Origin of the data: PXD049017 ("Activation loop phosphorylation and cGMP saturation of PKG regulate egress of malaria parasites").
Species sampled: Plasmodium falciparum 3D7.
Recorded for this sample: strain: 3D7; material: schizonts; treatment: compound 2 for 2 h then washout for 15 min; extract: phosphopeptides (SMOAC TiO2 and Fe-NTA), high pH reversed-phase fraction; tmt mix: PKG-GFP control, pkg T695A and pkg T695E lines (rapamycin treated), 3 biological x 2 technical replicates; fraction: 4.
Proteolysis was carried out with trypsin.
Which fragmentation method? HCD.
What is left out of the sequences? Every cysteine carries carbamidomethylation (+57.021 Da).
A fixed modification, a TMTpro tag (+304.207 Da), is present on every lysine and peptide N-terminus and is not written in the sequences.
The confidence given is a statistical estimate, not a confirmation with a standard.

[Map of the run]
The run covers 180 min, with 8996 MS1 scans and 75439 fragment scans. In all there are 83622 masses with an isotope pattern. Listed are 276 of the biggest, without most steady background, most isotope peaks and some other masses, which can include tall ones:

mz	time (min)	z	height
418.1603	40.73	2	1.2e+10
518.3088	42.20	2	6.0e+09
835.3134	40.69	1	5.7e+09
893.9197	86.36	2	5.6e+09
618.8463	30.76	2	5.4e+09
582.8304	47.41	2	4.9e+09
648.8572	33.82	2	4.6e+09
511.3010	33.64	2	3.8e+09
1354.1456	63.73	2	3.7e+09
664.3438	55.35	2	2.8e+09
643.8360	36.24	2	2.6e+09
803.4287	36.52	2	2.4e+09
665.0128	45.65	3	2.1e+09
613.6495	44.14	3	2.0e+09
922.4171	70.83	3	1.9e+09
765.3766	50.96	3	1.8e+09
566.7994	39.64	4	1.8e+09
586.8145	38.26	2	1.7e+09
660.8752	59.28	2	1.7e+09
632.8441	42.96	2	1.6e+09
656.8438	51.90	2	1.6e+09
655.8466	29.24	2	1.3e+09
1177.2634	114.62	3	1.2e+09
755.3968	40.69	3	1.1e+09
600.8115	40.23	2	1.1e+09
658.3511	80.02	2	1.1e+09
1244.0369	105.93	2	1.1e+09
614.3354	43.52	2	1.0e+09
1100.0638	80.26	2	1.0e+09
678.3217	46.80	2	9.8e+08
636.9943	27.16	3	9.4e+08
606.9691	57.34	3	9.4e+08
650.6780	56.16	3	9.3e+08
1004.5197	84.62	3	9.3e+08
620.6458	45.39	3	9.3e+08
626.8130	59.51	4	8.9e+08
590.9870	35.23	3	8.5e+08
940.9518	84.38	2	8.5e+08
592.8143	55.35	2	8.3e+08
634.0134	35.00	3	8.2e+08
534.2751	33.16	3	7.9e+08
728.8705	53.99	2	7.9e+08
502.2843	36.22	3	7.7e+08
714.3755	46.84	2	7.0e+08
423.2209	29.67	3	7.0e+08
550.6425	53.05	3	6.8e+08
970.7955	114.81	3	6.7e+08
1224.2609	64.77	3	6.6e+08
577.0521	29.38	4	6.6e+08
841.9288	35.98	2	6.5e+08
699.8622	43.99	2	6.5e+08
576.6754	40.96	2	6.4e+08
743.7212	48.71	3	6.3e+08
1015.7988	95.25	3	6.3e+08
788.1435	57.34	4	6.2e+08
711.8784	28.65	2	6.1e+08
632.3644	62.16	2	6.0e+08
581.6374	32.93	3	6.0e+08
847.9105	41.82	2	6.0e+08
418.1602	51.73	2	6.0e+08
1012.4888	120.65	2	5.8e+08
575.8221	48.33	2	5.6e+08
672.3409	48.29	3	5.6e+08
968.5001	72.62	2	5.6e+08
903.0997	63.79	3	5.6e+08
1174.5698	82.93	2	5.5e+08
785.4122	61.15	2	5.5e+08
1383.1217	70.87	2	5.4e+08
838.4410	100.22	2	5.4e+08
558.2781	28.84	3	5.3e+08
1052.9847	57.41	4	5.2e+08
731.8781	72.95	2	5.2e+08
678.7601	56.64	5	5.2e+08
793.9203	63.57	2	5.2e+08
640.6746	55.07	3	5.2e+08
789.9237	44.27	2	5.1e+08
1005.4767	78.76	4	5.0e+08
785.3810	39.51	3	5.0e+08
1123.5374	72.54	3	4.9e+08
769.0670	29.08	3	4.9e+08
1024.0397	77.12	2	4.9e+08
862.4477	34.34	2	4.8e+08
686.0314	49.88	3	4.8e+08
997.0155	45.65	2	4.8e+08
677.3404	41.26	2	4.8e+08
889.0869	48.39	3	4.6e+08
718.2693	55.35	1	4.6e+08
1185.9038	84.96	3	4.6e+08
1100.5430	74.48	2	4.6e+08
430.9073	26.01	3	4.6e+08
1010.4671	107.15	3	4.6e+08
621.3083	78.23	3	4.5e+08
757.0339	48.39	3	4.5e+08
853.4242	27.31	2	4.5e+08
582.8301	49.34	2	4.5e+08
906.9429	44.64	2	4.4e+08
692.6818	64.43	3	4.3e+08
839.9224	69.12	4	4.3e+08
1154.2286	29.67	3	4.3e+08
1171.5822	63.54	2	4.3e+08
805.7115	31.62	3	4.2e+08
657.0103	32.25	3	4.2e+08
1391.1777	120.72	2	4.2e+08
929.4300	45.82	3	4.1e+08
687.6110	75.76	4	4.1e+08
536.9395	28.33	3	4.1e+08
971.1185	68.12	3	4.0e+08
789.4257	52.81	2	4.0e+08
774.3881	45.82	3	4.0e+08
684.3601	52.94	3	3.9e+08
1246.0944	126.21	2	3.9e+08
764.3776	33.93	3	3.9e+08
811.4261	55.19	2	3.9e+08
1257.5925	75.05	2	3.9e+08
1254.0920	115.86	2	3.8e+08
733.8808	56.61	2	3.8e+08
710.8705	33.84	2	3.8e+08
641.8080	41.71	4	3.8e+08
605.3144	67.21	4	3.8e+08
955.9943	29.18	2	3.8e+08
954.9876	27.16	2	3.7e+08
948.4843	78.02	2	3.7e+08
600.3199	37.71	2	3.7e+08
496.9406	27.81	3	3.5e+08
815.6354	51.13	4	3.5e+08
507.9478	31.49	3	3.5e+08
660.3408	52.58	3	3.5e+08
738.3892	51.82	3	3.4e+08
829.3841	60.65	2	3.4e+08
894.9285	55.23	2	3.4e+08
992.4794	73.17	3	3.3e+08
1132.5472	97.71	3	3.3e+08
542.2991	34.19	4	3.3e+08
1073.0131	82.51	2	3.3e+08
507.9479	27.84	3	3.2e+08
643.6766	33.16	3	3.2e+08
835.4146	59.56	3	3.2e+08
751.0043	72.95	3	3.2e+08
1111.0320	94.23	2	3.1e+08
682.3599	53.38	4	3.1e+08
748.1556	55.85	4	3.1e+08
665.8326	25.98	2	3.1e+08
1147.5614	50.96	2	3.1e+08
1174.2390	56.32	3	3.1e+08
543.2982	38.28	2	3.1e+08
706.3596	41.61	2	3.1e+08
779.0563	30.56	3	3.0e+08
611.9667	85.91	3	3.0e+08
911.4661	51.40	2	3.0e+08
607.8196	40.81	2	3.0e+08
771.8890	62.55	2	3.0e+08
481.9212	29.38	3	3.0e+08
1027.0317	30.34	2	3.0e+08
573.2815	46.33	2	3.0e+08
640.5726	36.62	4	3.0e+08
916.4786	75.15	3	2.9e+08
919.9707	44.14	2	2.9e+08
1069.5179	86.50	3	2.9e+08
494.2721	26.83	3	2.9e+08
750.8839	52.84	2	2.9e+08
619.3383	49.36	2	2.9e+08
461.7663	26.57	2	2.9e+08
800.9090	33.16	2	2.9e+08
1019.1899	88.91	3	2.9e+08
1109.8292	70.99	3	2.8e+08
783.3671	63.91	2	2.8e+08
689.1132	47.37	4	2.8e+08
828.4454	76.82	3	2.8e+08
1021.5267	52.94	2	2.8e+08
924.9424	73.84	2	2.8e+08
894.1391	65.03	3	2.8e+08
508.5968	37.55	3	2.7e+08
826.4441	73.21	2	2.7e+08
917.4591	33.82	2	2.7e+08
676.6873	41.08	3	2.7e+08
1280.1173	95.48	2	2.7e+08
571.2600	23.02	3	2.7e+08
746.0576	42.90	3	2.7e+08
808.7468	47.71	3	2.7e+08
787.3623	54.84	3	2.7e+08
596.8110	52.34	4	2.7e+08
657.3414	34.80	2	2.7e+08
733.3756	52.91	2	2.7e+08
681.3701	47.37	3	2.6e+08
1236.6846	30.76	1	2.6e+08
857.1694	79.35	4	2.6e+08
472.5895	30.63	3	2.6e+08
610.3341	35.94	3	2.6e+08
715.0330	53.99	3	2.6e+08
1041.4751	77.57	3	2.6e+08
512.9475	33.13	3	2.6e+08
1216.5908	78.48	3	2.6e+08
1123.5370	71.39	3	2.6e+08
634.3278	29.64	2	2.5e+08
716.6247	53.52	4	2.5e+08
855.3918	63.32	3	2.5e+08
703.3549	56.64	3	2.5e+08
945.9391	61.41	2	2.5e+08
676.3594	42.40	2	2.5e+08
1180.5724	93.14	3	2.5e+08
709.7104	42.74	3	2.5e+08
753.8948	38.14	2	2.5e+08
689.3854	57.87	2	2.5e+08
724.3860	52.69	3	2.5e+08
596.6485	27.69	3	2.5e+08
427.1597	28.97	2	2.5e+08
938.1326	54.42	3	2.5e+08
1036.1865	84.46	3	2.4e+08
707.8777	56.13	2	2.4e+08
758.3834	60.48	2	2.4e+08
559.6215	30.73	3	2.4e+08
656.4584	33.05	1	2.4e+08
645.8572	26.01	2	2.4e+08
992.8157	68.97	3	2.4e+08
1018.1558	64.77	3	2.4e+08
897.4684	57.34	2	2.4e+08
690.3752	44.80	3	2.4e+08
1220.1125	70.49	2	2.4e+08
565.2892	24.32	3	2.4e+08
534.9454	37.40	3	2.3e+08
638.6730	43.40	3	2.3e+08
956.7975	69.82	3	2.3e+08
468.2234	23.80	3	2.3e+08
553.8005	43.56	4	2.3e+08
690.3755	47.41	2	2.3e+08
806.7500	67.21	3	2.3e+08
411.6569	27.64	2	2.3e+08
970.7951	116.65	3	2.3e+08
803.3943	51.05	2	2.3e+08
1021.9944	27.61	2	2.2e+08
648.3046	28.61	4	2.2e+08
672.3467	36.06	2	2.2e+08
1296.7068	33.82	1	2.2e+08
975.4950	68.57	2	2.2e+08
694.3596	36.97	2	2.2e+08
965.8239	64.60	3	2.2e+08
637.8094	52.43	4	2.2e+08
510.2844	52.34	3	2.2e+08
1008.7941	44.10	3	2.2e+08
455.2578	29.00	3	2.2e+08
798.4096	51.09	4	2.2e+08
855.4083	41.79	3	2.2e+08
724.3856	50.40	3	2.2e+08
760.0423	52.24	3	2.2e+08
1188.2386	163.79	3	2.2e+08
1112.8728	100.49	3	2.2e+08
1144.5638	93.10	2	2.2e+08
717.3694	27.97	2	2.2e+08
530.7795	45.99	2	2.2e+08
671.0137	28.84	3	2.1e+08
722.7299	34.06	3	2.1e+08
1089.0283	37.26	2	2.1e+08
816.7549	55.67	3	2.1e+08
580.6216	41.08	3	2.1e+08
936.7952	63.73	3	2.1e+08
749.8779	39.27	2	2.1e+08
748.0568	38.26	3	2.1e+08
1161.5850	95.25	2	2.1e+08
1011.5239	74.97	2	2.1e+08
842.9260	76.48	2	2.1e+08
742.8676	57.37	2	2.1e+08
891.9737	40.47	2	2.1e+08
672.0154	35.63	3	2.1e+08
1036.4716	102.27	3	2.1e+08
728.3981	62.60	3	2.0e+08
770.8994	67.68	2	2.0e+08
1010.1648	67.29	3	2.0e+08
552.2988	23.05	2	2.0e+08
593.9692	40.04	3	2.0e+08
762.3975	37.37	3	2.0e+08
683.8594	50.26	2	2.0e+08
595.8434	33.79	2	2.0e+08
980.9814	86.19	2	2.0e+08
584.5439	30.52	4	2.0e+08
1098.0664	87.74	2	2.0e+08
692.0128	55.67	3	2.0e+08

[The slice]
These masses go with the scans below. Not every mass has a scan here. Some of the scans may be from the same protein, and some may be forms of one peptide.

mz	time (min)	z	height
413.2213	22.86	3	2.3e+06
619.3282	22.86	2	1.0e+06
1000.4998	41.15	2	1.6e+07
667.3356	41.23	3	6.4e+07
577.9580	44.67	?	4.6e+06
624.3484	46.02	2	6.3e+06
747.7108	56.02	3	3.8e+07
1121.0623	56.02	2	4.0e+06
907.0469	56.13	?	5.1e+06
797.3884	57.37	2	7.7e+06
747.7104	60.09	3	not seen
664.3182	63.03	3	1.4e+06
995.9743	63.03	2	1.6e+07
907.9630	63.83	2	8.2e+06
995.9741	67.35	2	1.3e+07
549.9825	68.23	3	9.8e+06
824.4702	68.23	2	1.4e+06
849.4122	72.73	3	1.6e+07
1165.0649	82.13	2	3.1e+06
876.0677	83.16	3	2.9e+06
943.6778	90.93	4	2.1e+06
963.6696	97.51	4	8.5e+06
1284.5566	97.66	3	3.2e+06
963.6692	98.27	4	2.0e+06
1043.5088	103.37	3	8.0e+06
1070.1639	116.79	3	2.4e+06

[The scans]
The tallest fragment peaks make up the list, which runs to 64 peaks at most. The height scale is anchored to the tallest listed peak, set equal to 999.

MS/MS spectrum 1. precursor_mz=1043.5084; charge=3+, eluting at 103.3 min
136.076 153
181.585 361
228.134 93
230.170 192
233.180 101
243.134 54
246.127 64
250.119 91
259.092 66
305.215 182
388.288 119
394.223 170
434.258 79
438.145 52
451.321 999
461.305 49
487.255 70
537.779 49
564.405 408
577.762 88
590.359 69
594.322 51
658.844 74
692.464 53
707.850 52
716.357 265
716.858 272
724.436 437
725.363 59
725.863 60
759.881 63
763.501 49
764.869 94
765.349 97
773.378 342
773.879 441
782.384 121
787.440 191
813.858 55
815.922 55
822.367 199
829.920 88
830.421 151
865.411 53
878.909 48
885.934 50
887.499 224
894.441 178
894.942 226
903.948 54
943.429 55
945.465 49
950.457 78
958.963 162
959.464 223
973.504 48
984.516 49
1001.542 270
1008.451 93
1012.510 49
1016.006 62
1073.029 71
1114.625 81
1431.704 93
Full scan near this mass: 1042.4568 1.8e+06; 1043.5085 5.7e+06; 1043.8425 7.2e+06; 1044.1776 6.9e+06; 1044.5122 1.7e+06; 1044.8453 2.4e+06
Proposed peptides:
1. ERQS(+79.97)GETLEDNIEEINYCIK, probability 99%
Ion assignments:
136.076 → imm Y
228.134 → int. NI
243.134 → int. LE
259.092 → int. EE
305.215 → whole tag
394.223 → b4-H3PO4++
434.258 → b1
438.145 → int. NYC
451.321 → y1
487.255 → b6-H3PO4++
537.779 → b7-H3PO4++
564.405 → y2
577.762 → b7-H2O++
590.359 → b2
594.322 → b8-H3PO4++
658.844 → b9-H3PO4++
716.357 → b10-H3PO4++
716.858 → b10-H3PO4++ M+1
724.436 → y3
765.349 → b10++
773.378 → b11-H3PO4++
773.879 → b11-H3PO4++ M+1
787.440 → b4-H3PO4
813.858 → b11-NH3++
822.367 → b11++
829.920 → b12-H3PO4++
830.421 → b12-H3PO4++ M+1
878.909 → b12++
887.499 → y4
894.441 → b13-H3PO4++
894.942 → b13-H3PO4++ M+1
943.429 → b13++
958.963 → b14-H3PO4++
959.464 → b14-H3PO4++ M+1
973.504 → b6-H3PO4
984.516 → y5-NH3
1001.542 → y5
1114.625 → y6
1431.704 → b10-H3PO4

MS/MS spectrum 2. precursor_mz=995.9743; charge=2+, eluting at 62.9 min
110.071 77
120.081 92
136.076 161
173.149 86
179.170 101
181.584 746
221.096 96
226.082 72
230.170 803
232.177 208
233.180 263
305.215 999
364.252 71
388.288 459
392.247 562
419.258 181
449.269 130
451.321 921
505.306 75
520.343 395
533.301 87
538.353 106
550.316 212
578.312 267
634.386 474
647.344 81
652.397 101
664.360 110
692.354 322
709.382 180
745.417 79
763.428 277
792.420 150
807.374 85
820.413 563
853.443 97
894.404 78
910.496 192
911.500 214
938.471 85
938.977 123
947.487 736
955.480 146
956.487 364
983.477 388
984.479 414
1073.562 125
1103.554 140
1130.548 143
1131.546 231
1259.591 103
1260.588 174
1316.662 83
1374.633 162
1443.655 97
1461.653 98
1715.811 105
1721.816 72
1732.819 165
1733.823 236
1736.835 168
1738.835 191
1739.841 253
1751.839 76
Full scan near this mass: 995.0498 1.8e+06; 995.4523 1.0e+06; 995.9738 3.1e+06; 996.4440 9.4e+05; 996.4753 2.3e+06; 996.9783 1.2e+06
Proposed peptides:
1. SGENQYFENS(+79.97)K, probability 99%
Ion assignments:
120.081 → imm F
136.076 → imm Y
305.215 → whole tag
364.252 → a1
392.247 → b1
449.269 → b2
451.321 → y1
520.343 → y2-H3PO4
550.316 → a3
578.312 → b3
634.386 → y3-H3PO4
664.360 → a4
692.354 → b4
763.428 → y4-H3PO4
792.420 → a5
820.413 → b5
910.496 → y5-H3PO4
911.500 → y5-H3PO4 M+1
955.480 → a6
983.477 → b6
984.479 → b6 M+1
1073.562 → y6-H3PO4
1130.548 → b7
1259.591 → b8

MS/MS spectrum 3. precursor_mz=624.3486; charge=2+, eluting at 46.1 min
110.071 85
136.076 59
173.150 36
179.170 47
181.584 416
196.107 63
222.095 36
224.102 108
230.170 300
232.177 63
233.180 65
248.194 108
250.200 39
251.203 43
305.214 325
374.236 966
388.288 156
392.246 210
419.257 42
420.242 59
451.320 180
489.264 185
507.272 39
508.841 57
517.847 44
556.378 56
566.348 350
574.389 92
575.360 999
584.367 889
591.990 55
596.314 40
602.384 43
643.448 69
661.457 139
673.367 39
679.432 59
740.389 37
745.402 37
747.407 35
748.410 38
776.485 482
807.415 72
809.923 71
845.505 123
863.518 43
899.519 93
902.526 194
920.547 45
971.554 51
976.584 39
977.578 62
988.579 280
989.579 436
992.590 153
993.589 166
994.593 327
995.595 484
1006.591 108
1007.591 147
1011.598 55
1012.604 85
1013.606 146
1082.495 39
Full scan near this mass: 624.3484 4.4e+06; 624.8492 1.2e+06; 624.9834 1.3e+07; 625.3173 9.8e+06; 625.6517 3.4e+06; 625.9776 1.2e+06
Proposed peptides: no confident match

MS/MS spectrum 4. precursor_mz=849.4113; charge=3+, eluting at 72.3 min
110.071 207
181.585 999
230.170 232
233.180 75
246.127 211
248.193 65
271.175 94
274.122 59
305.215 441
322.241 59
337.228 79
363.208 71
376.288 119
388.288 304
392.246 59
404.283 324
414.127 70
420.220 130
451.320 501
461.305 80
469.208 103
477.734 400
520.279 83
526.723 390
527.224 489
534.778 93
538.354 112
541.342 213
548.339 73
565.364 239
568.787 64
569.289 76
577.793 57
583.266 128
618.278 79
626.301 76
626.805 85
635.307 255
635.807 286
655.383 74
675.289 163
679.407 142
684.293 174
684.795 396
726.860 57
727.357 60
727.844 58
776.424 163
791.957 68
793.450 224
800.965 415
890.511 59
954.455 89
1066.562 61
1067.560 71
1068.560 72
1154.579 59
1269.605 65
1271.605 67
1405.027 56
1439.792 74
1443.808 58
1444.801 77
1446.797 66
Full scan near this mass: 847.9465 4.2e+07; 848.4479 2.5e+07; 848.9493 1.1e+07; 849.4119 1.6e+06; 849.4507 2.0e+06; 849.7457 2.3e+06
Proposed peptides:
1. VHNS(+79.97)DDLSDICINNNK, probability 99%
Ion assignments:
110.071 → imm H
246.127 → int. IC-CO
271.175 → b2++
274.122 → int. IC
305.215 → whole tag
376.288 → a1
404.283 → b1
420.220 → b5-H3PO4++
451.320 → y1
469.208 → b5++
477.734 → b6-H3PO4++
526.723 → b6++
527.224 → b6++ M+1
541.342 → b2
548.339 → y2-NH3
565.364 → y2
577.793 → b8-H3PO4++
583.266 → b7++
635.307 → b9-H3PO4++
635.807 → b9-H3PO4++ M+1
655.383 → b3
675.289 → b9-H2O++
679.407 → y3
684.293 → b9++
776.424 → y4-NH3
793.450 → y4
954.455 → b6-H3PO4
1066.562 → y6
1067.560 → y6 M+1
1068.560 → y6 M+2
1154.579 → b8-H3PO4
1269.605 → b9-H3PO4

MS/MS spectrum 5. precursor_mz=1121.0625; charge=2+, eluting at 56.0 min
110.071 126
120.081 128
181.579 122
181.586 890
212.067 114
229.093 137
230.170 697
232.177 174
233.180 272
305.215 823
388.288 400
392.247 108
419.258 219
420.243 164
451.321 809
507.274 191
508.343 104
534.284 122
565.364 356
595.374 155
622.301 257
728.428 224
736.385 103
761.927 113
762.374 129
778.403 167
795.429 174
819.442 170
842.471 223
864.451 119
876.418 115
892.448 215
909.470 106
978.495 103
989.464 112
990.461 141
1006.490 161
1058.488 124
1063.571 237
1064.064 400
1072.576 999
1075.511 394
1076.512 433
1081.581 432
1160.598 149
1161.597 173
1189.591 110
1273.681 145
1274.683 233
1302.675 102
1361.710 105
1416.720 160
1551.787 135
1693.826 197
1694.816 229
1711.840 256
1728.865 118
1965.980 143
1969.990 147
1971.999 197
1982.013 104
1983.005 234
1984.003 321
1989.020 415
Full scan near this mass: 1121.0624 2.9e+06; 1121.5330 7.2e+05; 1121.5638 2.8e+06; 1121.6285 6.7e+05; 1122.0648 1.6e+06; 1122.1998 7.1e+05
Proposed peptides:
1. SDDRNNS(+79.97)LINYNK, probability 99%
Ion assignments:
305.215 → whole tag
392.247 → b1
451.321 → y1
507.274 → b2
565.364 → y2
622.301 → b3
728.428 → y3
778.403 → b4
842.471 → y4
864.451 → a5
892.448 → b5
978.495 → a6
989.464 → b6-NH3
1006.490 → b6
1075.511 → b7-H3PO4
1076.512 → b7-H3PO4 M+1

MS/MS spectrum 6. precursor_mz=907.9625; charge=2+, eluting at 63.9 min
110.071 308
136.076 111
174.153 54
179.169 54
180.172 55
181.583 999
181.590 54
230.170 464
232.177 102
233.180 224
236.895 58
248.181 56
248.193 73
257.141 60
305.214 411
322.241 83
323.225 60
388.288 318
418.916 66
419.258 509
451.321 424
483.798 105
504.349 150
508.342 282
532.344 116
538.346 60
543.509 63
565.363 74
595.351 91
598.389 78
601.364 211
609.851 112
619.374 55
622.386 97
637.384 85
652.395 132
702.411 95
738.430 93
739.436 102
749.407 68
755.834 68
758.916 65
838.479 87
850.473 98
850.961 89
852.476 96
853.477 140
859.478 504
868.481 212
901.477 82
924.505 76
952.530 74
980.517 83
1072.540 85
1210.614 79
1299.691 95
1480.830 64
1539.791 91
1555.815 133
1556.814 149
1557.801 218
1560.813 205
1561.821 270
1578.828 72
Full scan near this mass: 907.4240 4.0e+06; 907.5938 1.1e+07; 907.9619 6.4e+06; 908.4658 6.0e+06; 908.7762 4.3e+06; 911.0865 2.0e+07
Proposed peptides:
1. NLS(+79.97)TYNTEGK, probability 80%
2. NLST(+79.97)YNTEGK, probability 15%
The fragments leave the site open.
Ion assignments, assuming the first:
136.076 → imm Y
305.214 → whole tag
419.258 → b1
451.321 → y1
504.349 → a2
508.342 → y2
532.344 → b2
601.364 → b3-H3PO4
619.374 → y3-H2O
637.384 → y3
702.411 → b4-H3PO4
738.430 → y4
852.476 → y5

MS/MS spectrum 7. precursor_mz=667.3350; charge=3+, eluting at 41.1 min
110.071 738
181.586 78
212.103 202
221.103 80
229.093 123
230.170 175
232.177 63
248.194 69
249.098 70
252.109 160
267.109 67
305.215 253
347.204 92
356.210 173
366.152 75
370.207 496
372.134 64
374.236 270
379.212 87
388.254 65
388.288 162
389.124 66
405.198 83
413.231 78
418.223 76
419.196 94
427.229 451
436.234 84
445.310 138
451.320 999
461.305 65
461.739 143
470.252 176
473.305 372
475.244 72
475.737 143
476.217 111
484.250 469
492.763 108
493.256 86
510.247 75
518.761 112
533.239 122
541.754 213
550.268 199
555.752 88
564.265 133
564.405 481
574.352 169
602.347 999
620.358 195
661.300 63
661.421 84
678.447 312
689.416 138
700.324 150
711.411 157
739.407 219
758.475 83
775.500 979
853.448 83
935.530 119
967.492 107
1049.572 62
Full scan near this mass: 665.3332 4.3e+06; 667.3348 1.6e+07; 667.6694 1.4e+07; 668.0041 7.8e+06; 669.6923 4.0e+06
Proposed peptides:
1. S(+79.97)VEHNNCPNLK, probability 99%
Ion assignments:
110.071 → imm H
212.103 → int. PN
229.093 → int. NN
249.098 → int. EH-H2O
252.109 → int. HN
267.109 → int. EH
305.215 → whole tag
366.152 → int. HNN
370.207 → b4-H3PO4++
372.134 → int. NCP
388.254 → y4++
389.124 → int. NNC
419.196 → b4++
427.229 → b5-H3PO4++
451.320 → y1
473.305 → b2-H3PO4
476.217 → b5++
484.250 → b6-H3PO4++
533.239 → b6++
564.265 → b7-H3PO4++
564.405 → y2
602.347 → b3-H3PO4
661.421 → y3-NH3
678.447 → y3
700.324 → b3
739.407 → b4-H3PO4
758.475 → y4-NH3
775.500 → y4
853.448 → b5-H3PO4
935.530 → y5
967.492 → b6-H3PO4
1049.572 → y6

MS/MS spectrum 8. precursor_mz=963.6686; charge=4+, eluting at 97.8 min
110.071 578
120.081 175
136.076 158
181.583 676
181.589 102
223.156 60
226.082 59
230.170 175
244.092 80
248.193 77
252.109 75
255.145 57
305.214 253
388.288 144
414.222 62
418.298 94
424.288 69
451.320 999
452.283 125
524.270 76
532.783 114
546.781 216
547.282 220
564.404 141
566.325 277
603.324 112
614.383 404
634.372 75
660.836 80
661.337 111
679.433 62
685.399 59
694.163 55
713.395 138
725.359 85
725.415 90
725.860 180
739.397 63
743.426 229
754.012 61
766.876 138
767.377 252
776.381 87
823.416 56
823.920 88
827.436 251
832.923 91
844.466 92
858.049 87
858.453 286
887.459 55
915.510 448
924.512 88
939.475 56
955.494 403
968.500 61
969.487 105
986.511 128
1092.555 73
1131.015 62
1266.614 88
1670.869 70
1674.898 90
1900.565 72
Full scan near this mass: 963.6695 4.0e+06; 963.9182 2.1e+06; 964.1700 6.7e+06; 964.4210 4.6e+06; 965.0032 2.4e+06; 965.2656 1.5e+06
Proposed peptides:
1. FNFNQHIDET(+79.97)IHNS(+79.97)CDENSVQDEYK, probability 65%
2. FNFNQHIDET(+79.97)IHNSCDENS(+79.97)VQDEYK, probability 30%
The fragments leave the site open.
Ion assignments, assuming the first:
110.071 → imm H
120.081 → imm F
136.076 → imm Y
226.082 → int. EN-H2O
244.092 → int. EN
252.109 → int. HN
305.214 → whole tag
424.288 → a1
451.320 → y1
452.283 → b1
546.781 → b6++
547.282 → b6++ M+1
566.325 → b2
603.324 → b7++
614.383 → y2
660.836 → b8++
661.337 → b8++ M+1
685.399 → a3
713.395 → b3
725.359 → b9++
725.415 → y3-H2O
743.426 → y3
766.876 → b10-H3PO4++
767.377 → b10-H3PO4++ M+1
823.416 → b11-H3PO4++
823.920 → b11-H3PO4++ M+1
827.436 → b4
858.453 → y4
955.494 → b5
968.500 → y5-H2O
969.487 → y5-NH3
986.511 → y5
1092.555 → b6

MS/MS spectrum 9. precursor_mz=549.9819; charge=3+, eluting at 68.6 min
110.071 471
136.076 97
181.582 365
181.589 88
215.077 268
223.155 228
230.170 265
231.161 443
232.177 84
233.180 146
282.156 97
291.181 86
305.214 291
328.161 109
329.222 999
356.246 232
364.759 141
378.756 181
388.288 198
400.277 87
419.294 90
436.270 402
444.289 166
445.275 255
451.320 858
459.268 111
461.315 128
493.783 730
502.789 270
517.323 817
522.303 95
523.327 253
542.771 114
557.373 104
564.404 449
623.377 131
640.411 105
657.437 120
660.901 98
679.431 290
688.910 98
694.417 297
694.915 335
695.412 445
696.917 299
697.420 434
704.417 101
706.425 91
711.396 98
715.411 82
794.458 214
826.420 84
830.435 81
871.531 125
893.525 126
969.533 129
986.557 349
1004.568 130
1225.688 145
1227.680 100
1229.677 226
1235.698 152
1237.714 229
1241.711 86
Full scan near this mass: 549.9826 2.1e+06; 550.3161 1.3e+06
Proposed peptides:
1. RIT(+79.97)VDDIK, probability 99%
Ion assignments:
231.161 → b1++
305.214 → whole tag
329.222 → b3-H3PO4++
378.756 → b4-H3PO4++
436.270 → b5-H3PO4++
451.320 → y1
461.315 → b1
493.783 → b6-H3PO4++
517.323 → prec-H3PO4+++
542.771 → b6++
557.373 → b2-NH3
564.404 → y2
657.437 → b3-H3PO4
679.431 → y3
794.458 → y4
871.531 → b5-H3PO4
893.525 → y5
986.557 → b6-H3PO4

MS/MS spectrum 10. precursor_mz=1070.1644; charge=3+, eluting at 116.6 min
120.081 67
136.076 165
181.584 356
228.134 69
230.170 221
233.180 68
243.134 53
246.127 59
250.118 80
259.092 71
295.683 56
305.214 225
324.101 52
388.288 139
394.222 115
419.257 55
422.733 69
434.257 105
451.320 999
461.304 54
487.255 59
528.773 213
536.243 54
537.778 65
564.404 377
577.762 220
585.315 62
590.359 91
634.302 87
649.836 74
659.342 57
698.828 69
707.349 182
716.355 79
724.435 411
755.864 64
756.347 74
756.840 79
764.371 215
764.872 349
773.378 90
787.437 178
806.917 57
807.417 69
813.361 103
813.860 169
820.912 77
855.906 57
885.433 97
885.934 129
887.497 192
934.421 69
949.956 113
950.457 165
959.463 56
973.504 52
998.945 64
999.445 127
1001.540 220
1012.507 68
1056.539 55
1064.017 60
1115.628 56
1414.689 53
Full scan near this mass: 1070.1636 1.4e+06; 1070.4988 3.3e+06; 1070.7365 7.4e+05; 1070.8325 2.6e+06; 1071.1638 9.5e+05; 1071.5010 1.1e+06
Against scan 1, the neutral mass is about 79.97 Da heavier. The peaks in common include scan 1's b1, b2, y1, y2, y3, y4 and y5.
Proposed peptides:
1. ERQS(+79.97)GET(+79.97)LEDNIEEINYCIK, probability 99%
Ion assignments:
136.076 → imm Y
228.134 → int. NI
243.134 → int. LE
259.092 → int. EE
295.683 → b2++
305.214 → whole tag
324.101 → int. YC
394.222 → b4-H3PO4++
422.733 → b5-H3PO4++
434.257 → b1
451.320 → y1
487.255 → b6-H3PO4++
536.243 → b6++
564.404 → y2
577.762 → b7-H3PO4++
590.359 → b2
634.302 → b8-H3PO4++
698.828 → b9-H3PO4++
724.435 → y3
787.437 → b4-H3PO4
813.361 → b11-H3PO4++
813.860 → b11-H3PO4++ M+1
887.497 → y4
934.421 → b13-H3PO4++
973.504 → b6-H3PO4
998.945 → b14-H3PO4++
999.445 → b14-H3PO4++ M+1
1001.540 → y5

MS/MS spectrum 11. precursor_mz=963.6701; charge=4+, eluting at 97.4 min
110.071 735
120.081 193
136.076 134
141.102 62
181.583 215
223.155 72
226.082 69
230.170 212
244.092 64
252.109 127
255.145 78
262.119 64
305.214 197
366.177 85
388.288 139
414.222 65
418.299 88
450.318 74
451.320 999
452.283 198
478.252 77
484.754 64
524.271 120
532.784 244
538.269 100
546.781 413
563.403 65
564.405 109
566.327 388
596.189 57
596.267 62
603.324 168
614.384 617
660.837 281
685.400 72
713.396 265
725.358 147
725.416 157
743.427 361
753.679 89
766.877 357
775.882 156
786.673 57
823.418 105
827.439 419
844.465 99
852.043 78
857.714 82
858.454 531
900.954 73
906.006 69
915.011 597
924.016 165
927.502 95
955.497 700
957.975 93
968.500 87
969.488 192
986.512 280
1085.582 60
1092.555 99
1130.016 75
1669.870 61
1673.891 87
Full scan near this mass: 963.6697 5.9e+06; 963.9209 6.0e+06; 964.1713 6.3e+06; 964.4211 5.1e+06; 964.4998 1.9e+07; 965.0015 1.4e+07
Proposed peptides:
1. FNFNQHIDETIHNS(+79.97)CDENS(+79.97)VQDEYK, probability 95%
Ion assignments:
110.071 → imm H
120.081 → imm F
136.076 → imm Y
226.082 → int. EN-H2O
244.092 → int. EN
252.109 → int. HN
262.119 → int. NF
305.214 → whole tag
366.177 → int. HID
451.320 → y1
452.283 → b1
484.754 → y5-H2O++
538.269 → b6-NH3++
546.781 → b6++
566.327 → b2
603.324 → b7++
614.384 → y2
660.837 → b8++
685.400 → a3
713.396 → b3
725.358 → b9++
725.416 → y3-H2O
743.427 → y3
766.877 → b10-H2O++
775.882 → b10++
823.418 → b11-H2O++
827.439 → b4
858.454 → y4
900.954 → b12++
927.502 → a5
955.497 → b5
957.975 → b13++
968.500 → y5-H2O
969.488 → y5-NH3
986.512 → y5
1085.582 → y6
1092.555 → b6
1130.016 → b16-H3PO4++

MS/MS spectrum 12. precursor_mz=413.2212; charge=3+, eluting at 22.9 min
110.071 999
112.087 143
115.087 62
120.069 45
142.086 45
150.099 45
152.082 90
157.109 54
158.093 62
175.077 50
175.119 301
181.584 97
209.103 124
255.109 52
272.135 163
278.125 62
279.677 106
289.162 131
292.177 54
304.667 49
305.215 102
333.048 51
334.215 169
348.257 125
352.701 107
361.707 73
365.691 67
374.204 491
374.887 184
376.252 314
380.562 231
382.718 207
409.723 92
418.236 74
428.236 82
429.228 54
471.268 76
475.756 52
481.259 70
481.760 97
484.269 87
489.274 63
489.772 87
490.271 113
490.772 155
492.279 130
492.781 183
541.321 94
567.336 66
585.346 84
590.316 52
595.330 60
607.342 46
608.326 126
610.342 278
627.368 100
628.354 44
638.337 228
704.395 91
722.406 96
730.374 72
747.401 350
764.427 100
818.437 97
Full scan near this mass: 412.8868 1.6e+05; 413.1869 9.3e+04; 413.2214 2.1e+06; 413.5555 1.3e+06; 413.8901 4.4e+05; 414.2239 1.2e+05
Proposed peptides:
1. AHS(+79.97)LRNR, probability 99%
Ion assignments:
110.071 → imm H
112.087 → imm R-NH3
157.109 → y1-H2O
158.093 → y1-NH3
175.119 → y1
272.135 → y2-NH3
279.677 → y4++
289.162 → y2
305.215 → whole tag
348.257 → a1
376.252 → b1
380.562 → prec-H3PO4+++
382.718 → y6-H3PO4++
428.236 → y3-NH3
541.321 → y4-NH3
627.368 → y5-H3PO4
764.427 → y6-H3PO4

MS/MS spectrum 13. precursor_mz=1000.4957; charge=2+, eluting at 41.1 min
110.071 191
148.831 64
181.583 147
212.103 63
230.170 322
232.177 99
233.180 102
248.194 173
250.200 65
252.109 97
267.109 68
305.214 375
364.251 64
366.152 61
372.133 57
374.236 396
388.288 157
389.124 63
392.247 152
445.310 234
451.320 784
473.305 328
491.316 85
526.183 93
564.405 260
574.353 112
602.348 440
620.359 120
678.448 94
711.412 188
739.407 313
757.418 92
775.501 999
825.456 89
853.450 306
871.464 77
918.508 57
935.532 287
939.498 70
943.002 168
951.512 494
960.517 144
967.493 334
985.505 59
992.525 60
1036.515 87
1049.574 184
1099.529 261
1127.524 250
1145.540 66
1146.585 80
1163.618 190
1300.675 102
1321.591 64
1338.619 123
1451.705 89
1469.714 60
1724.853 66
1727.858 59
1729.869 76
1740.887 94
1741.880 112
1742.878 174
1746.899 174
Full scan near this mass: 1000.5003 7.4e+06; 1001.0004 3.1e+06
The same neutral mass as scan 7, at another charge and at about the same time. Shared peaks include that scan's y1, y2, y3, y4, y5 and y6.
Proposed peptides:
1. S(+79.97)VEHNNCPNLK, probability 99%
Ion assignments:
110.071 → imm H
212.103 → int. PN
252.109 → int. HN
267.109 → int. EH
305.214 → whole tag
366.152 → int. HNN
372.133 → int. NCP
389.124 → int. NNC
451.320 → y1
473.305 → b2-H3PO4
526.183 → int. HNNC
564.405 → y2
602.348 → b3-H3PO4
678.448 → y3
739.407 → b4-H3PO4
775.501 → y4
853.450 → b5-H3PO4
918.508 → y5-NH3
935.532 → y5
951.512 → prec-H3PO4++
967.493 → b6-H3PO4
1049.574 → y6
1127.524 → b7-H3PO4
1146.585 → y7-NH3
1163.618 → y7
1300.675 → y8
1338.619 → b9-H3PO4
1451.705 → b10-H3PO4

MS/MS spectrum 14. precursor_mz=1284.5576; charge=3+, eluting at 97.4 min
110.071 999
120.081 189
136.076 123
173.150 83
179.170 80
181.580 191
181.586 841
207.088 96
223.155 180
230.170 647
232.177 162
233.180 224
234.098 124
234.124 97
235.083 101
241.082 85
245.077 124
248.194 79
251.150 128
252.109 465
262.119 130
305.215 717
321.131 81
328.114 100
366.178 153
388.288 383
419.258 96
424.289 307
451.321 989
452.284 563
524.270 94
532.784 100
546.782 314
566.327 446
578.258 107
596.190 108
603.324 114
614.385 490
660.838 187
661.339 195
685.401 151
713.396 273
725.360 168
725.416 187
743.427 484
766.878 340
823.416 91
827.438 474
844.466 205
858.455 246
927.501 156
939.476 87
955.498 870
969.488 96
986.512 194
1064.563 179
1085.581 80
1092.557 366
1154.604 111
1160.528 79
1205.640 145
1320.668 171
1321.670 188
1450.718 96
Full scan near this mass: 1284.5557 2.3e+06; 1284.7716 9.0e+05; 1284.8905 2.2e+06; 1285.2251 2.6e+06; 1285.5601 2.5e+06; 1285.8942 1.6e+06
The same neutral mass as scan 11, at another charge and at about the same time. A modification may sit on another residue here, which would move the fragments between the two sites. Recurring here: scan 11's b8++, b9++, y1, y2, y3, y4, y5 and y6.
Proposed peptides:
1. FNFNQHIDET(+79.97)IHNSCDENS(+79.97)VQDEYK, probability 75%
2. FNFNQHIDET(+79.97)IHNS(+79.97)CDENSVQDEYK, probability 20%
The fragments leave the site open.
Ion assignments, assuming the first:
110.071 → imm H
120.081 → imm F
136.076 → imm Y
223.155 → int. HI-CO
234.124 → int. NF-CO
245.077 → int. DE
251.150 → int. HI
252.109 → int. HN
262.119 → int. NF
305.215 → whole tag
366.178 → int. HID
424.289 → a1
451.321 → y1
452.284 → b1
546.782 → b6++
566.327 → b2
603.324 → b7++
614.385 → y2
660.838 → b8++
661.339 → b8++ M+1
685.401 → a3
713.396 → b3
725.360 → b9++
725.416 → y3-H2O
743.427 → y3
766.878 → b10-H3PO4++
823.416 → b11-H3PO4++
827.438 → b4
858.455 → y4
927.501 → a5
955.498 → b5
969.488 → y5-NH3
986.512 → y5
1064.563 → a6
1085.581 → y6
1092.557 → b6
1154.604 → y7-H3PO4
1205.640 → b7
1320.668 → b8
1321.670 → b8 M+1

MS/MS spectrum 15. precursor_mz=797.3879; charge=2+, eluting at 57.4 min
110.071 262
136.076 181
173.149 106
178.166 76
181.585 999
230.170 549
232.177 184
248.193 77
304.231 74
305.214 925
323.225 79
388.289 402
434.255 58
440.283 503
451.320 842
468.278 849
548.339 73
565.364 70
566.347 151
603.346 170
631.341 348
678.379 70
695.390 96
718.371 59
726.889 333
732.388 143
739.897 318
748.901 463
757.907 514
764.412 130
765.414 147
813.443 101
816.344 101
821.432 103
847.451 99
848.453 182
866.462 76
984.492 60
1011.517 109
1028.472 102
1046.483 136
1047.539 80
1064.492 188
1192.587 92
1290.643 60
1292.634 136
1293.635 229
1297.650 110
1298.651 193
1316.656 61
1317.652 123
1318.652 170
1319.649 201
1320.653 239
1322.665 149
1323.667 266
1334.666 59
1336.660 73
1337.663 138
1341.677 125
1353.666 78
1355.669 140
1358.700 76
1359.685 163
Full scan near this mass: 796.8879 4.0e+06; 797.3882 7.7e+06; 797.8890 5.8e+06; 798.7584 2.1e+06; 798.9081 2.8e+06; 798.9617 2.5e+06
Proposed peptides:
1. YYTS(+79.97)EDK, probability 99%
Ion assignments:
136.076 → imm Y
305.214 → whole tag
440.283 → a1
451.320 → y1
468.278 → b1
548.339 → y2-H2O
566.347 → y2
603.346 → a2
631.341 → b2
695.390 → y3
732.388 → b3
764.412 → y4-H3PO4

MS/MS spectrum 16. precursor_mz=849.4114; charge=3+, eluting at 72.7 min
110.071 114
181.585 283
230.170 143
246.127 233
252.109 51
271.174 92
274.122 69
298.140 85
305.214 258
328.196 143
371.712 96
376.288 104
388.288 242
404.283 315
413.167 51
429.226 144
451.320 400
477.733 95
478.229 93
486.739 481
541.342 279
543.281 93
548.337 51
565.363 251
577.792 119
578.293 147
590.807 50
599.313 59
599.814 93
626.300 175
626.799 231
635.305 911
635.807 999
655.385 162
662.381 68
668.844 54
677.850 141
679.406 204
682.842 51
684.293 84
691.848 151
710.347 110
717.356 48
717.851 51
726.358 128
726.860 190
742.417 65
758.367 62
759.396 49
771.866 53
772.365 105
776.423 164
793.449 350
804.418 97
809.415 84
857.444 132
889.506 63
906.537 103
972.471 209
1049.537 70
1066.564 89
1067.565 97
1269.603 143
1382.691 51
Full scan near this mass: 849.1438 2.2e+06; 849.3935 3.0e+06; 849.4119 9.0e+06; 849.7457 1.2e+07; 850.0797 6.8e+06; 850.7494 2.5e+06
The same precursor as scan 4 and at about the same time. A modification may sit on another residue here, which would move the fragments between the two sites. Shared peaks include scan 4's b2++, b3, b9++, y1, y2, y3, y4 and y6.
Proposed peptides:
1. VHNSDDLS(+79.97)DICINNNK, probability 99%
Ion assignments:
110.071 → imm H
246.127 → int. IC-CO
252.109 → int. HN
271.174 → b2++
274.122 → int. IC
305.214 → whole tag
328.196 → b3++
371.712 → b4++
376.288 → a1
404.283 → b1
429.226 → b5++
451.320 → y1
477.733 → b6-H2O++
478.229 → b6-NH3++
486.739 → b6++
541.342 → b2
543.281 → b7++
548.337 → y2-NH3
565.363 → y2
577.792 → b8-H3PO4++
578.293 → b8-H3PO4++ M+1
635.305 → b9-H3PO4++
635.807 → b9-H3PO4++ M+1
655.385 → b3
662.381 → y3-NH3
679.406 → y3
684.293 → b9++
691.848 → b10-H3PO4++
742.417 → b4
771.866 → b11-H3PO4++
776.423 → y4-NH3
793.449 → y4
857.444 → b5
889.506 → y5-NH3
906.537 → y5
972.471 → b6
1049.537 → y6-NH3
1066.564 → y6
1067.565 → y6 M+1
1269.603 → b9-H3PO4
1382.691 → b10-H3PO4

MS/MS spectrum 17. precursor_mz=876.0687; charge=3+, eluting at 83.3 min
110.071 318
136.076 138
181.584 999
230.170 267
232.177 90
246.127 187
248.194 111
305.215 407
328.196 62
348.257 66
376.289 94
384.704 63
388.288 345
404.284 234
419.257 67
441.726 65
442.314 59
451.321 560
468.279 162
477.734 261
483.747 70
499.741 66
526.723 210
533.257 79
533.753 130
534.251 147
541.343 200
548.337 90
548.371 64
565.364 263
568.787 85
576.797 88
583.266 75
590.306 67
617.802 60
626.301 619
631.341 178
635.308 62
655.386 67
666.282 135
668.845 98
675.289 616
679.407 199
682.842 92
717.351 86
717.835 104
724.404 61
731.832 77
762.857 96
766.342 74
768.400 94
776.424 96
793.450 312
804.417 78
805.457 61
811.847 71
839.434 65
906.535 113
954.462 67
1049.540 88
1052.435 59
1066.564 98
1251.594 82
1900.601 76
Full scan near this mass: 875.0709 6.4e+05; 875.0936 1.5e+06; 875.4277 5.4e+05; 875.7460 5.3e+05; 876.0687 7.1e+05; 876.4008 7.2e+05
Relative to scan 16, this peptide measures about 79.97 Da heavier. The peaks in common include that scan's b3, b3++, y1, y2, y3, y4, y5 and y6. Moved by the same mass, divided by the ion's charge: scan 16's b6 to 1052.435, b6++ to 526.723, b7++ to 583.266.
Proposed peptides:
1. VHNS(+79.97)DDLS(+79.97)DICINNNK, probability 99%
Ion assignments:
110.071 → imm H
305.215 → whole tag
328.196 → b3++
376.289 → a1
404.284 → b1
451.321 → y1
477.734 → b6-H3PO4++
526.723 → b6++
541.343 → b2
548.337 → y2-NH3
565.364 → y2
583.266 → b7++
655.386 → b3
675.289 → b9-H3PO4++
679.407 → y3
724.404 → b4-H3PO4
731.832 → b10-H3PO4++
776.424 → y4-NH3
793.450 → y4
811.847 → b11-H3PO4++
839.434 → b5-H3PO4
906.535 → y5
954.462 → b6-H3PO4
1049.540 → y6-NH3
1052.435 → b6
1066.564 → y6

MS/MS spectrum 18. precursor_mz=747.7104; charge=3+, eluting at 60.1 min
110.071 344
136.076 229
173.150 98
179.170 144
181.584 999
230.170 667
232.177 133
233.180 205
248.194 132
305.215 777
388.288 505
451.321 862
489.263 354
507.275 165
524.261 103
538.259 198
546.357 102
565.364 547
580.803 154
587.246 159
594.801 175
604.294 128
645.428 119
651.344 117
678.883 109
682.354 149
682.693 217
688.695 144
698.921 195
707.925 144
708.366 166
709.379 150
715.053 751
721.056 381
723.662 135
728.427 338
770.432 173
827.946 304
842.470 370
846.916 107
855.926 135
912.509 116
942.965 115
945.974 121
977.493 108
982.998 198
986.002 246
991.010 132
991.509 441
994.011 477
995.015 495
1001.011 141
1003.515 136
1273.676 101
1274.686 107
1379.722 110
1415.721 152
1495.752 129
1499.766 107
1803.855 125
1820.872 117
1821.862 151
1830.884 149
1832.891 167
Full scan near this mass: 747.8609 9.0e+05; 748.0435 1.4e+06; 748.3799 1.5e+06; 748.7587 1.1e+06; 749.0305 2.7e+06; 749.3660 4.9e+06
The same neutral mass as scan 5, in a different charge state, but 4 min later. A modification may sit on another residue here, which would move the fragments between the two sites. Shared peaks include scan 5's y1, y2, y3 and y4.
Proposed peptides:
1. S(+79.97)DDRNNSLINYNK, probability 50%
2. SDDRNNS(+79.97)LINYNK, probability 45%
The fragments leave the site open.
Ion assignments, assuming the first:
136.076 → imm Y
305.215 → whole tag
451.321 → y1
489.263 → b2-H3PO4
538.259 → b7-H3PO4++
565.364 → y2
587.246 → b2
594.801 → b8-H3PO4++
604.294 → b3-H3PO4
651.344 → b9-H3PO4++
708.366 → b10-H3PO4++
715.053 → prec-H3PO4+++
728.427 → y3
770.432 → y10++
827.946 → y11++
842.470 → y4
846.916 → b12-H3PO4++
1415.721 → b10-H3PO4

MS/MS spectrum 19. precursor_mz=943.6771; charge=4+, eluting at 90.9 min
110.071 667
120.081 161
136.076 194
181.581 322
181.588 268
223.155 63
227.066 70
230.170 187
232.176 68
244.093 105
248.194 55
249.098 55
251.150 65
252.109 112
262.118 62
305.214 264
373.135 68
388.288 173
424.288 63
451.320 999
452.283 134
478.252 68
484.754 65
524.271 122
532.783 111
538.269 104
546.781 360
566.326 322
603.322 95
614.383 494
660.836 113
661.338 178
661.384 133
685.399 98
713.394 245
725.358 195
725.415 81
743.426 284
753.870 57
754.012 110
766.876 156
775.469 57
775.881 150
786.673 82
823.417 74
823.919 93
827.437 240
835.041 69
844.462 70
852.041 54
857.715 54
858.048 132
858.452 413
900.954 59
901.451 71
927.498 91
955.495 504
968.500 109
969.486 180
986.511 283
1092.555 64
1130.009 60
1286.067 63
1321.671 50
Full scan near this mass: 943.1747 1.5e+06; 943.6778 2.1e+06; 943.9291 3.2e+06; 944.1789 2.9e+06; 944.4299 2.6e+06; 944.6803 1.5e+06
Relative to scan 11, the neutral mass is about 79.97 Da lighter. Shared peaks include scan 11's b9++, b10++, b12++, y1, y2, y3, y4 and y5.
Proposed peptides:
1. FNFNQHIDETIHNS(+79.97)CDENSVQDEYK, probability 65%
2. FNFNQHIDET(+79.97)IHNSCDENSVQDEYK, probability 20%
3. FNFNQHIDETIHNSCDENS(+79.97)VQDEYK, probability 15%
The fragments leave the site open.
Ion assignments, assuming the first:
110.071 → imm H
120.081 → imm F
136.076 → imm Y
223.155 → int. HI-CO
244.093 → int. EN
251.150 → int. HI
252.109 → int. HN
262.118 → int. NF
305.214 → whole tag
373.135 → int. QDE
424.288 → a1
451.320 → y1
452.283 → b1
484.754 → y5-H2O++
538.269 → b6-NH3++
546.781 → b6++
566.326 → b2
603.322 → b7++
614.383 → y2
660.836 → b8++
661.338 → b8++ M+1
685.399 → a3
713.394 → b3
725.358 → b9++
725.415 → y3-H2O
743.426 → y3
766.876 → b10-H2O++
775.881 → b10++
823.417 → b11-H2O++
823.919 → b11-H2O++ M+1
827.437 → b4
858.452 → y4
900.954 → b12++
901.451 → b12++ M+1
927.498 → a5
955.495 → b5
968.500 → y5-H2O
969.486 → y5-NH3
986.511 → y5
1092.555 → b6
1130.009 → b16-H3PO4++

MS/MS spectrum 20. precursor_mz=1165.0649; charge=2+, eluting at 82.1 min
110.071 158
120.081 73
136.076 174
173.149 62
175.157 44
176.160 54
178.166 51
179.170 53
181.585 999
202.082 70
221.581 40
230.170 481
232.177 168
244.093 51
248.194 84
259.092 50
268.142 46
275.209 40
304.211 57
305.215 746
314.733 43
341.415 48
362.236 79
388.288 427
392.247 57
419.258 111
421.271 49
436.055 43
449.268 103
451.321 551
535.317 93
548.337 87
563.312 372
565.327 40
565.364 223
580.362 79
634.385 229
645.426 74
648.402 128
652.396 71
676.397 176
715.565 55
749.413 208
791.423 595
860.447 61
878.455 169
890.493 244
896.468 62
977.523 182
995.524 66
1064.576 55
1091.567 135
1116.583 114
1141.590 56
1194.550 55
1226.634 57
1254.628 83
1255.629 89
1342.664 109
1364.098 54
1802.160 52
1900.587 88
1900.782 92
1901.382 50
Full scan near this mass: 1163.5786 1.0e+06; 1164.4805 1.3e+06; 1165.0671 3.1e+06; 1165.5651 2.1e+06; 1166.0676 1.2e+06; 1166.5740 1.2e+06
Proposed peptides:
1. GSNIDVSNYVEDS(+79.97)NK, probability 90%
2. GSNIDVSNY(+79.97)VEDSNK, probability 5%
The fragments leave the site open.
Ion assignments, assuming the first:
136.076 → imm Y
202.082 → int. SN
305.215 → whole tag
362.236 → b1
421.271 → a2
449.268 → b2
451.321 → y1
535.317 → a3
548.337 → y2-NH3
563.312 → b3
565.364 → y2
634.385 → y3-H3PO4
648.402 → a4
676.397 → b4
749.413 → y4-H3PO4
791.423 → b5
878.455 → y5-H3PO4
890.493 → b6
977.523 → b7
1091.567 → b8
1226.634 → a9
1254.628 → b9
1255.629 → b9 M+1

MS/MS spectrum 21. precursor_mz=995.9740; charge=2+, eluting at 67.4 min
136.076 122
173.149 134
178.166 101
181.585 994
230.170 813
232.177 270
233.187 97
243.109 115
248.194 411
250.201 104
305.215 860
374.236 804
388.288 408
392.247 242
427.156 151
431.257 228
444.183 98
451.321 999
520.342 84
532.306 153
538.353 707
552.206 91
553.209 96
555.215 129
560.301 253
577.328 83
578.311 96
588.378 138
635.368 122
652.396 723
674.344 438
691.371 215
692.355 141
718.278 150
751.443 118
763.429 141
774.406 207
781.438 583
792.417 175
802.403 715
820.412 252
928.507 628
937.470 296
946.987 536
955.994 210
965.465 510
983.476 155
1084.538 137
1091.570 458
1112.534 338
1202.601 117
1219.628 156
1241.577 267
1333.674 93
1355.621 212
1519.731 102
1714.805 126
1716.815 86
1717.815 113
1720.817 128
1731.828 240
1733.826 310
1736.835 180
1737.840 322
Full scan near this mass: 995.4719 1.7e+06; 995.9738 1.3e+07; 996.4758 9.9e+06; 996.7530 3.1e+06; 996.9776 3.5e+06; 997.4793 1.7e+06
Proposed peptides:
1. S(+79.97)GENQYFENSK, probability 99%
Ion assignments:
136.076 → imm Y
243.109 → int. NQ
305.215 → whole tag
431.257 → b2-H3PO4
451.321 → y1
520.342 → y2-H2O
538.353 → y2
560.301 → b3-H3PO4
635.368 → y3-NH3
652.396 → y3
674.344 → b4-H3PO4
763.429 → y4-H2O
781.438 → y4
802.403 → b5-H3PO4
928.507 → y5
946.987 → prec-H3PO4++
965.465 → b6-H3PO4
1091.570 → y6
1112.534 → b7-H3PO4
1202.601 → y7-NH3
1219.628 → y7
1241.577 → b8-H3PO4
1333.674 → y8
1355.621 → b9-H3PO4
1519.731 → y10

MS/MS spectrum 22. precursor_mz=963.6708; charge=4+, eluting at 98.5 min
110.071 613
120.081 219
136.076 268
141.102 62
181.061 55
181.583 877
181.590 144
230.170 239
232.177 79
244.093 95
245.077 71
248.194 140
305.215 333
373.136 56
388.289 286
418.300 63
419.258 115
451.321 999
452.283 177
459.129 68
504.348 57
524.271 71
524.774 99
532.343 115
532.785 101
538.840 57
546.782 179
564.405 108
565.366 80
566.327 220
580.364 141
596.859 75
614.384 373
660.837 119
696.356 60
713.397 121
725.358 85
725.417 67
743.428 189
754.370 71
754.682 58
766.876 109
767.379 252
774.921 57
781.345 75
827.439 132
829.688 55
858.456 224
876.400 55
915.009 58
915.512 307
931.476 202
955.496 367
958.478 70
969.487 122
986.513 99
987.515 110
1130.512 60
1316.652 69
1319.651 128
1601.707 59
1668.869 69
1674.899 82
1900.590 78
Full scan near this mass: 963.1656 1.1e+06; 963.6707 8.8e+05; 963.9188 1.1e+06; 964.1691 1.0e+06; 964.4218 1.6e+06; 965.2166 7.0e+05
The same precursor as scan 11. A modification may sit on another residue here, which would move the fragments between the two sites. Recurring here: that scan's b6++, b8++, b9++, y1, y2, y3, y4 and y5.
Proposed peptides:
1. FNFNQHIDET(+79.97)IHNS(+79.97)CDENSVQDEYK, probability 60%
2. FNFNQHIDET(+79.97)IHNSCDENS(+79.97)VQDEYK, probability 30%
3. FNFNQHIDETIHNS(+79.97)CDENS(+79.97)VQDEYK, probability 5%
The fragments leave the site open.
Ion assignments, assuming the first:
110.071 → imm H
120.081 → imm F
136.076 → imm Y
244.093 → int. EN
245.077 → int. DE
305.215 → whole tag
373.136 → int. QDE
451.321 → y1
452.283 → b1
546.782 → b6++
566.327 → b2
614.384 → y2
660.837 → b8++
713.397 → b3
725.358 → b9++
725.417 → y3-H2O
743.428 → y3
766.876 → b10-H3PO4++
827.439 → b4
858.456 → y4
955.496 → b5
969.487 → y5-NH3
986.513 → y5
987.515 → y5 M+1

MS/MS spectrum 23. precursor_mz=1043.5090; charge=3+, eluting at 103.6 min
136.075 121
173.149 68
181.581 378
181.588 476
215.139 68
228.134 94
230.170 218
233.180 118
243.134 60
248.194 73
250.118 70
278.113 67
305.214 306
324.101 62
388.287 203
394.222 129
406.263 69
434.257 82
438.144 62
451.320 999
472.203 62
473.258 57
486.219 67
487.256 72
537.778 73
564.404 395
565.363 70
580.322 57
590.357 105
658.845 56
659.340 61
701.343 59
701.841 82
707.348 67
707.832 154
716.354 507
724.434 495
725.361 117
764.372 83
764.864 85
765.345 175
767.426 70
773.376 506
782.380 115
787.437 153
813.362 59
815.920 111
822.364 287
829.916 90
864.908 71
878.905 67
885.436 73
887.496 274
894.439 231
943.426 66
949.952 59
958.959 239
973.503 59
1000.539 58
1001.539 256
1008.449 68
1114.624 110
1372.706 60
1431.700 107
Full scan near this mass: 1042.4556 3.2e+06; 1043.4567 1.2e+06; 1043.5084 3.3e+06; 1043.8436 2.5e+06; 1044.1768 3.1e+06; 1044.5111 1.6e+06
The same precursor as scan 1 and at about the same time. Recurring here: scan 1's b12++, b13++, y1, y2, y3, y4, y5 and y6.
Proposed peptides:
1. ERQS(+79.97)GETLEDNIEEINYCIK, probability 99%
Ion assignments:
136.075 → imm Y
215.139 → int. TL
228.134 → int. NI
243.134 → int. LE
250.118 → int. NY-CO
278.113 → int. NY
305.214 → whole tag
324.101 → int. YC
394.222 → b4-H3PO4++
406.263 → a1
434.257 → b1
438.144 → int. NYC
451.320 → y1
472.203 → int. LEDN
486.219 → int. NIEE
487.256 → b6-H3PO4++
537.778 → b7-H3PO4++
564.404 → y2
590.357 → b2
658.845 → b9-H3PO4++
707.832 → b9++
716.354 → b10-H3PO4++
724.434 → y3
765.345 → b10++
773.376 → b11-H3PO4++
787.437 → b4-H3PO4
813.362 → b11-H2O++
822.364 → b11++
829.916 → b12-H3PO4++
878.905 → b12++
887.496 → y4
894.439 → b13-H3PO4++
943.426 → b13++
958.959 → b14-H3PO4++
973.503 → b6-H3PO4
1001.539 → y5
1114.624 → y6
1372.706 → y8
1431.700 → b10-H3PO4

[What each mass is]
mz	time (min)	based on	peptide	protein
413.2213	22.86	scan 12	AHS(+79.97)LRNR	Uncharacterized protein (Q8IJN6)
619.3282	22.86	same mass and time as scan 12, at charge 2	AHS(+79.97)LRNR	Uncharacterized protein (Q8IJN6)
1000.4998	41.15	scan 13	S(+79.97)VEHNNCPNLK	Uncharacterized protein (Q8IJN6)
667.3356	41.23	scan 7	S(+79.97)VEHNNCPNLK	Uncharacterized protein (Q8IJN6)
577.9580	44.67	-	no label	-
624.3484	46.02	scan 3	no label	-
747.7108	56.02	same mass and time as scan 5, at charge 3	SDDRNNS(+79.97)LINYNK	Uncharacterized protein (Q8IJN6)
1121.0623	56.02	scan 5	SDDRNNS(+79.97)LINYNK	Uncharacterized protein (Q8IJN6)
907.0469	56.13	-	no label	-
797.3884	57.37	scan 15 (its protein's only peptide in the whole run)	YYTS(+79.97)EDK	Transcription initiation factor IIF subunit beta, putative (Q8IHS1) (rests on one peptide)
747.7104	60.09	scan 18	S(+79.97)DDRNNSLINYNK (site uncertain)	Uncharacterized protein (Q8IJN6)
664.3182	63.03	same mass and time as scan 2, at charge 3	SGENQYFENS(+79.97)K	Uncharacterized protein (A0A143ZY62)
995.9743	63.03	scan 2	SGENQYFENS(+79.97)K	Uncharacterized protein (A0A143ZY62)
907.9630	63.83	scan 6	NLS(+79.97)TYNTEGK (site uncertain)	Uncharacterized protein (Q8IJN6)
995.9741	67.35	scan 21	S(+79.97)GENQYFENSK	Uncharacterized protein (A0A143ZY62)
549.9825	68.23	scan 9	RIT(+79.97)VDDIK	Uncharacterized protein (Q8IJN6)
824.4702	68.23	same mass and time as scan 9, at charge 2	RIT(+79.97)VDDIK	Uncharacterized protein (Q8IJN6)
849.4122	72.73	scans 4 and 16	VHNSDDLS(+79.97)DICINNNK	Uncharacterized protein (A0A143ZY62)
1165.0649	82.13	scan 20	GSNIDVSNYVEDS(+79.97)NK (site uncertain)	Uncharacterized protein (A0A143ZY62)
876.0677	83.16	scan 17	VHNS(+79.97)DDLS(+79.97)DICINNNK	Uncharacterized protein (A0A143ZY62)
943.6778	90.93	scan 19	FNFNQHIDETIHNS(+79.97)CDENSVQDEYK (site uncertain)	Uncharacterized protein (A0A143ZY62)
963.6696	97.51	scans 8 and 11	FNFNQHIDETIHNS(+79.97)CDENS(+79.97)VQDEYK	Uncharacterized protein (A0A143ZY62)
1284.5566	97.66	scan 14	FNFNQHIDET(+79.97)IHNSCDENS(+79.97)VQDEYK (site uncertain)	Uncharacterized protein (A0A143ZY62)
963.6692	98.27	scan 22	FNFNQHIDET(+79.97)IHNS(+79.97)CDENSVQDEYK (site uncertain)	Uncharacterized protein (A0A143ZY62)
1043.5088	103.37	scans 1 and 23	ERQS(+79.97)GETLEDNIEEINYCIK	Uncharacterized protein (Q8IJN6)
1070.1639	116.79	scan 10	ERQS(+79.97)GET(+79.97)LEDNIEEINYCIK	Uncharacterized protein (Q8IJN6)

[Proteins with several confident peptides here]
- Scans 1, 5, 6, 7, 9, 10, 12, 13, 18 and 23: 6 peptides of Uncharacterized protein (PF3D7_1016000, Q8IJN6). These scans cover residues 9-28, 107-113, 210-222, 230-240, 251-258 and 368-377 of its 453 residues.
- Scans 2, 4, 8, 11, 14, 16, 17, 19, 20, 21 and 22: 4 peptides of Uncharacterized protein (PF3D7_0703900, A0A143ZY62). These scans cover residues 839-863, 871-886, 2418-2432 and 2826-2836 of its 4358 residues.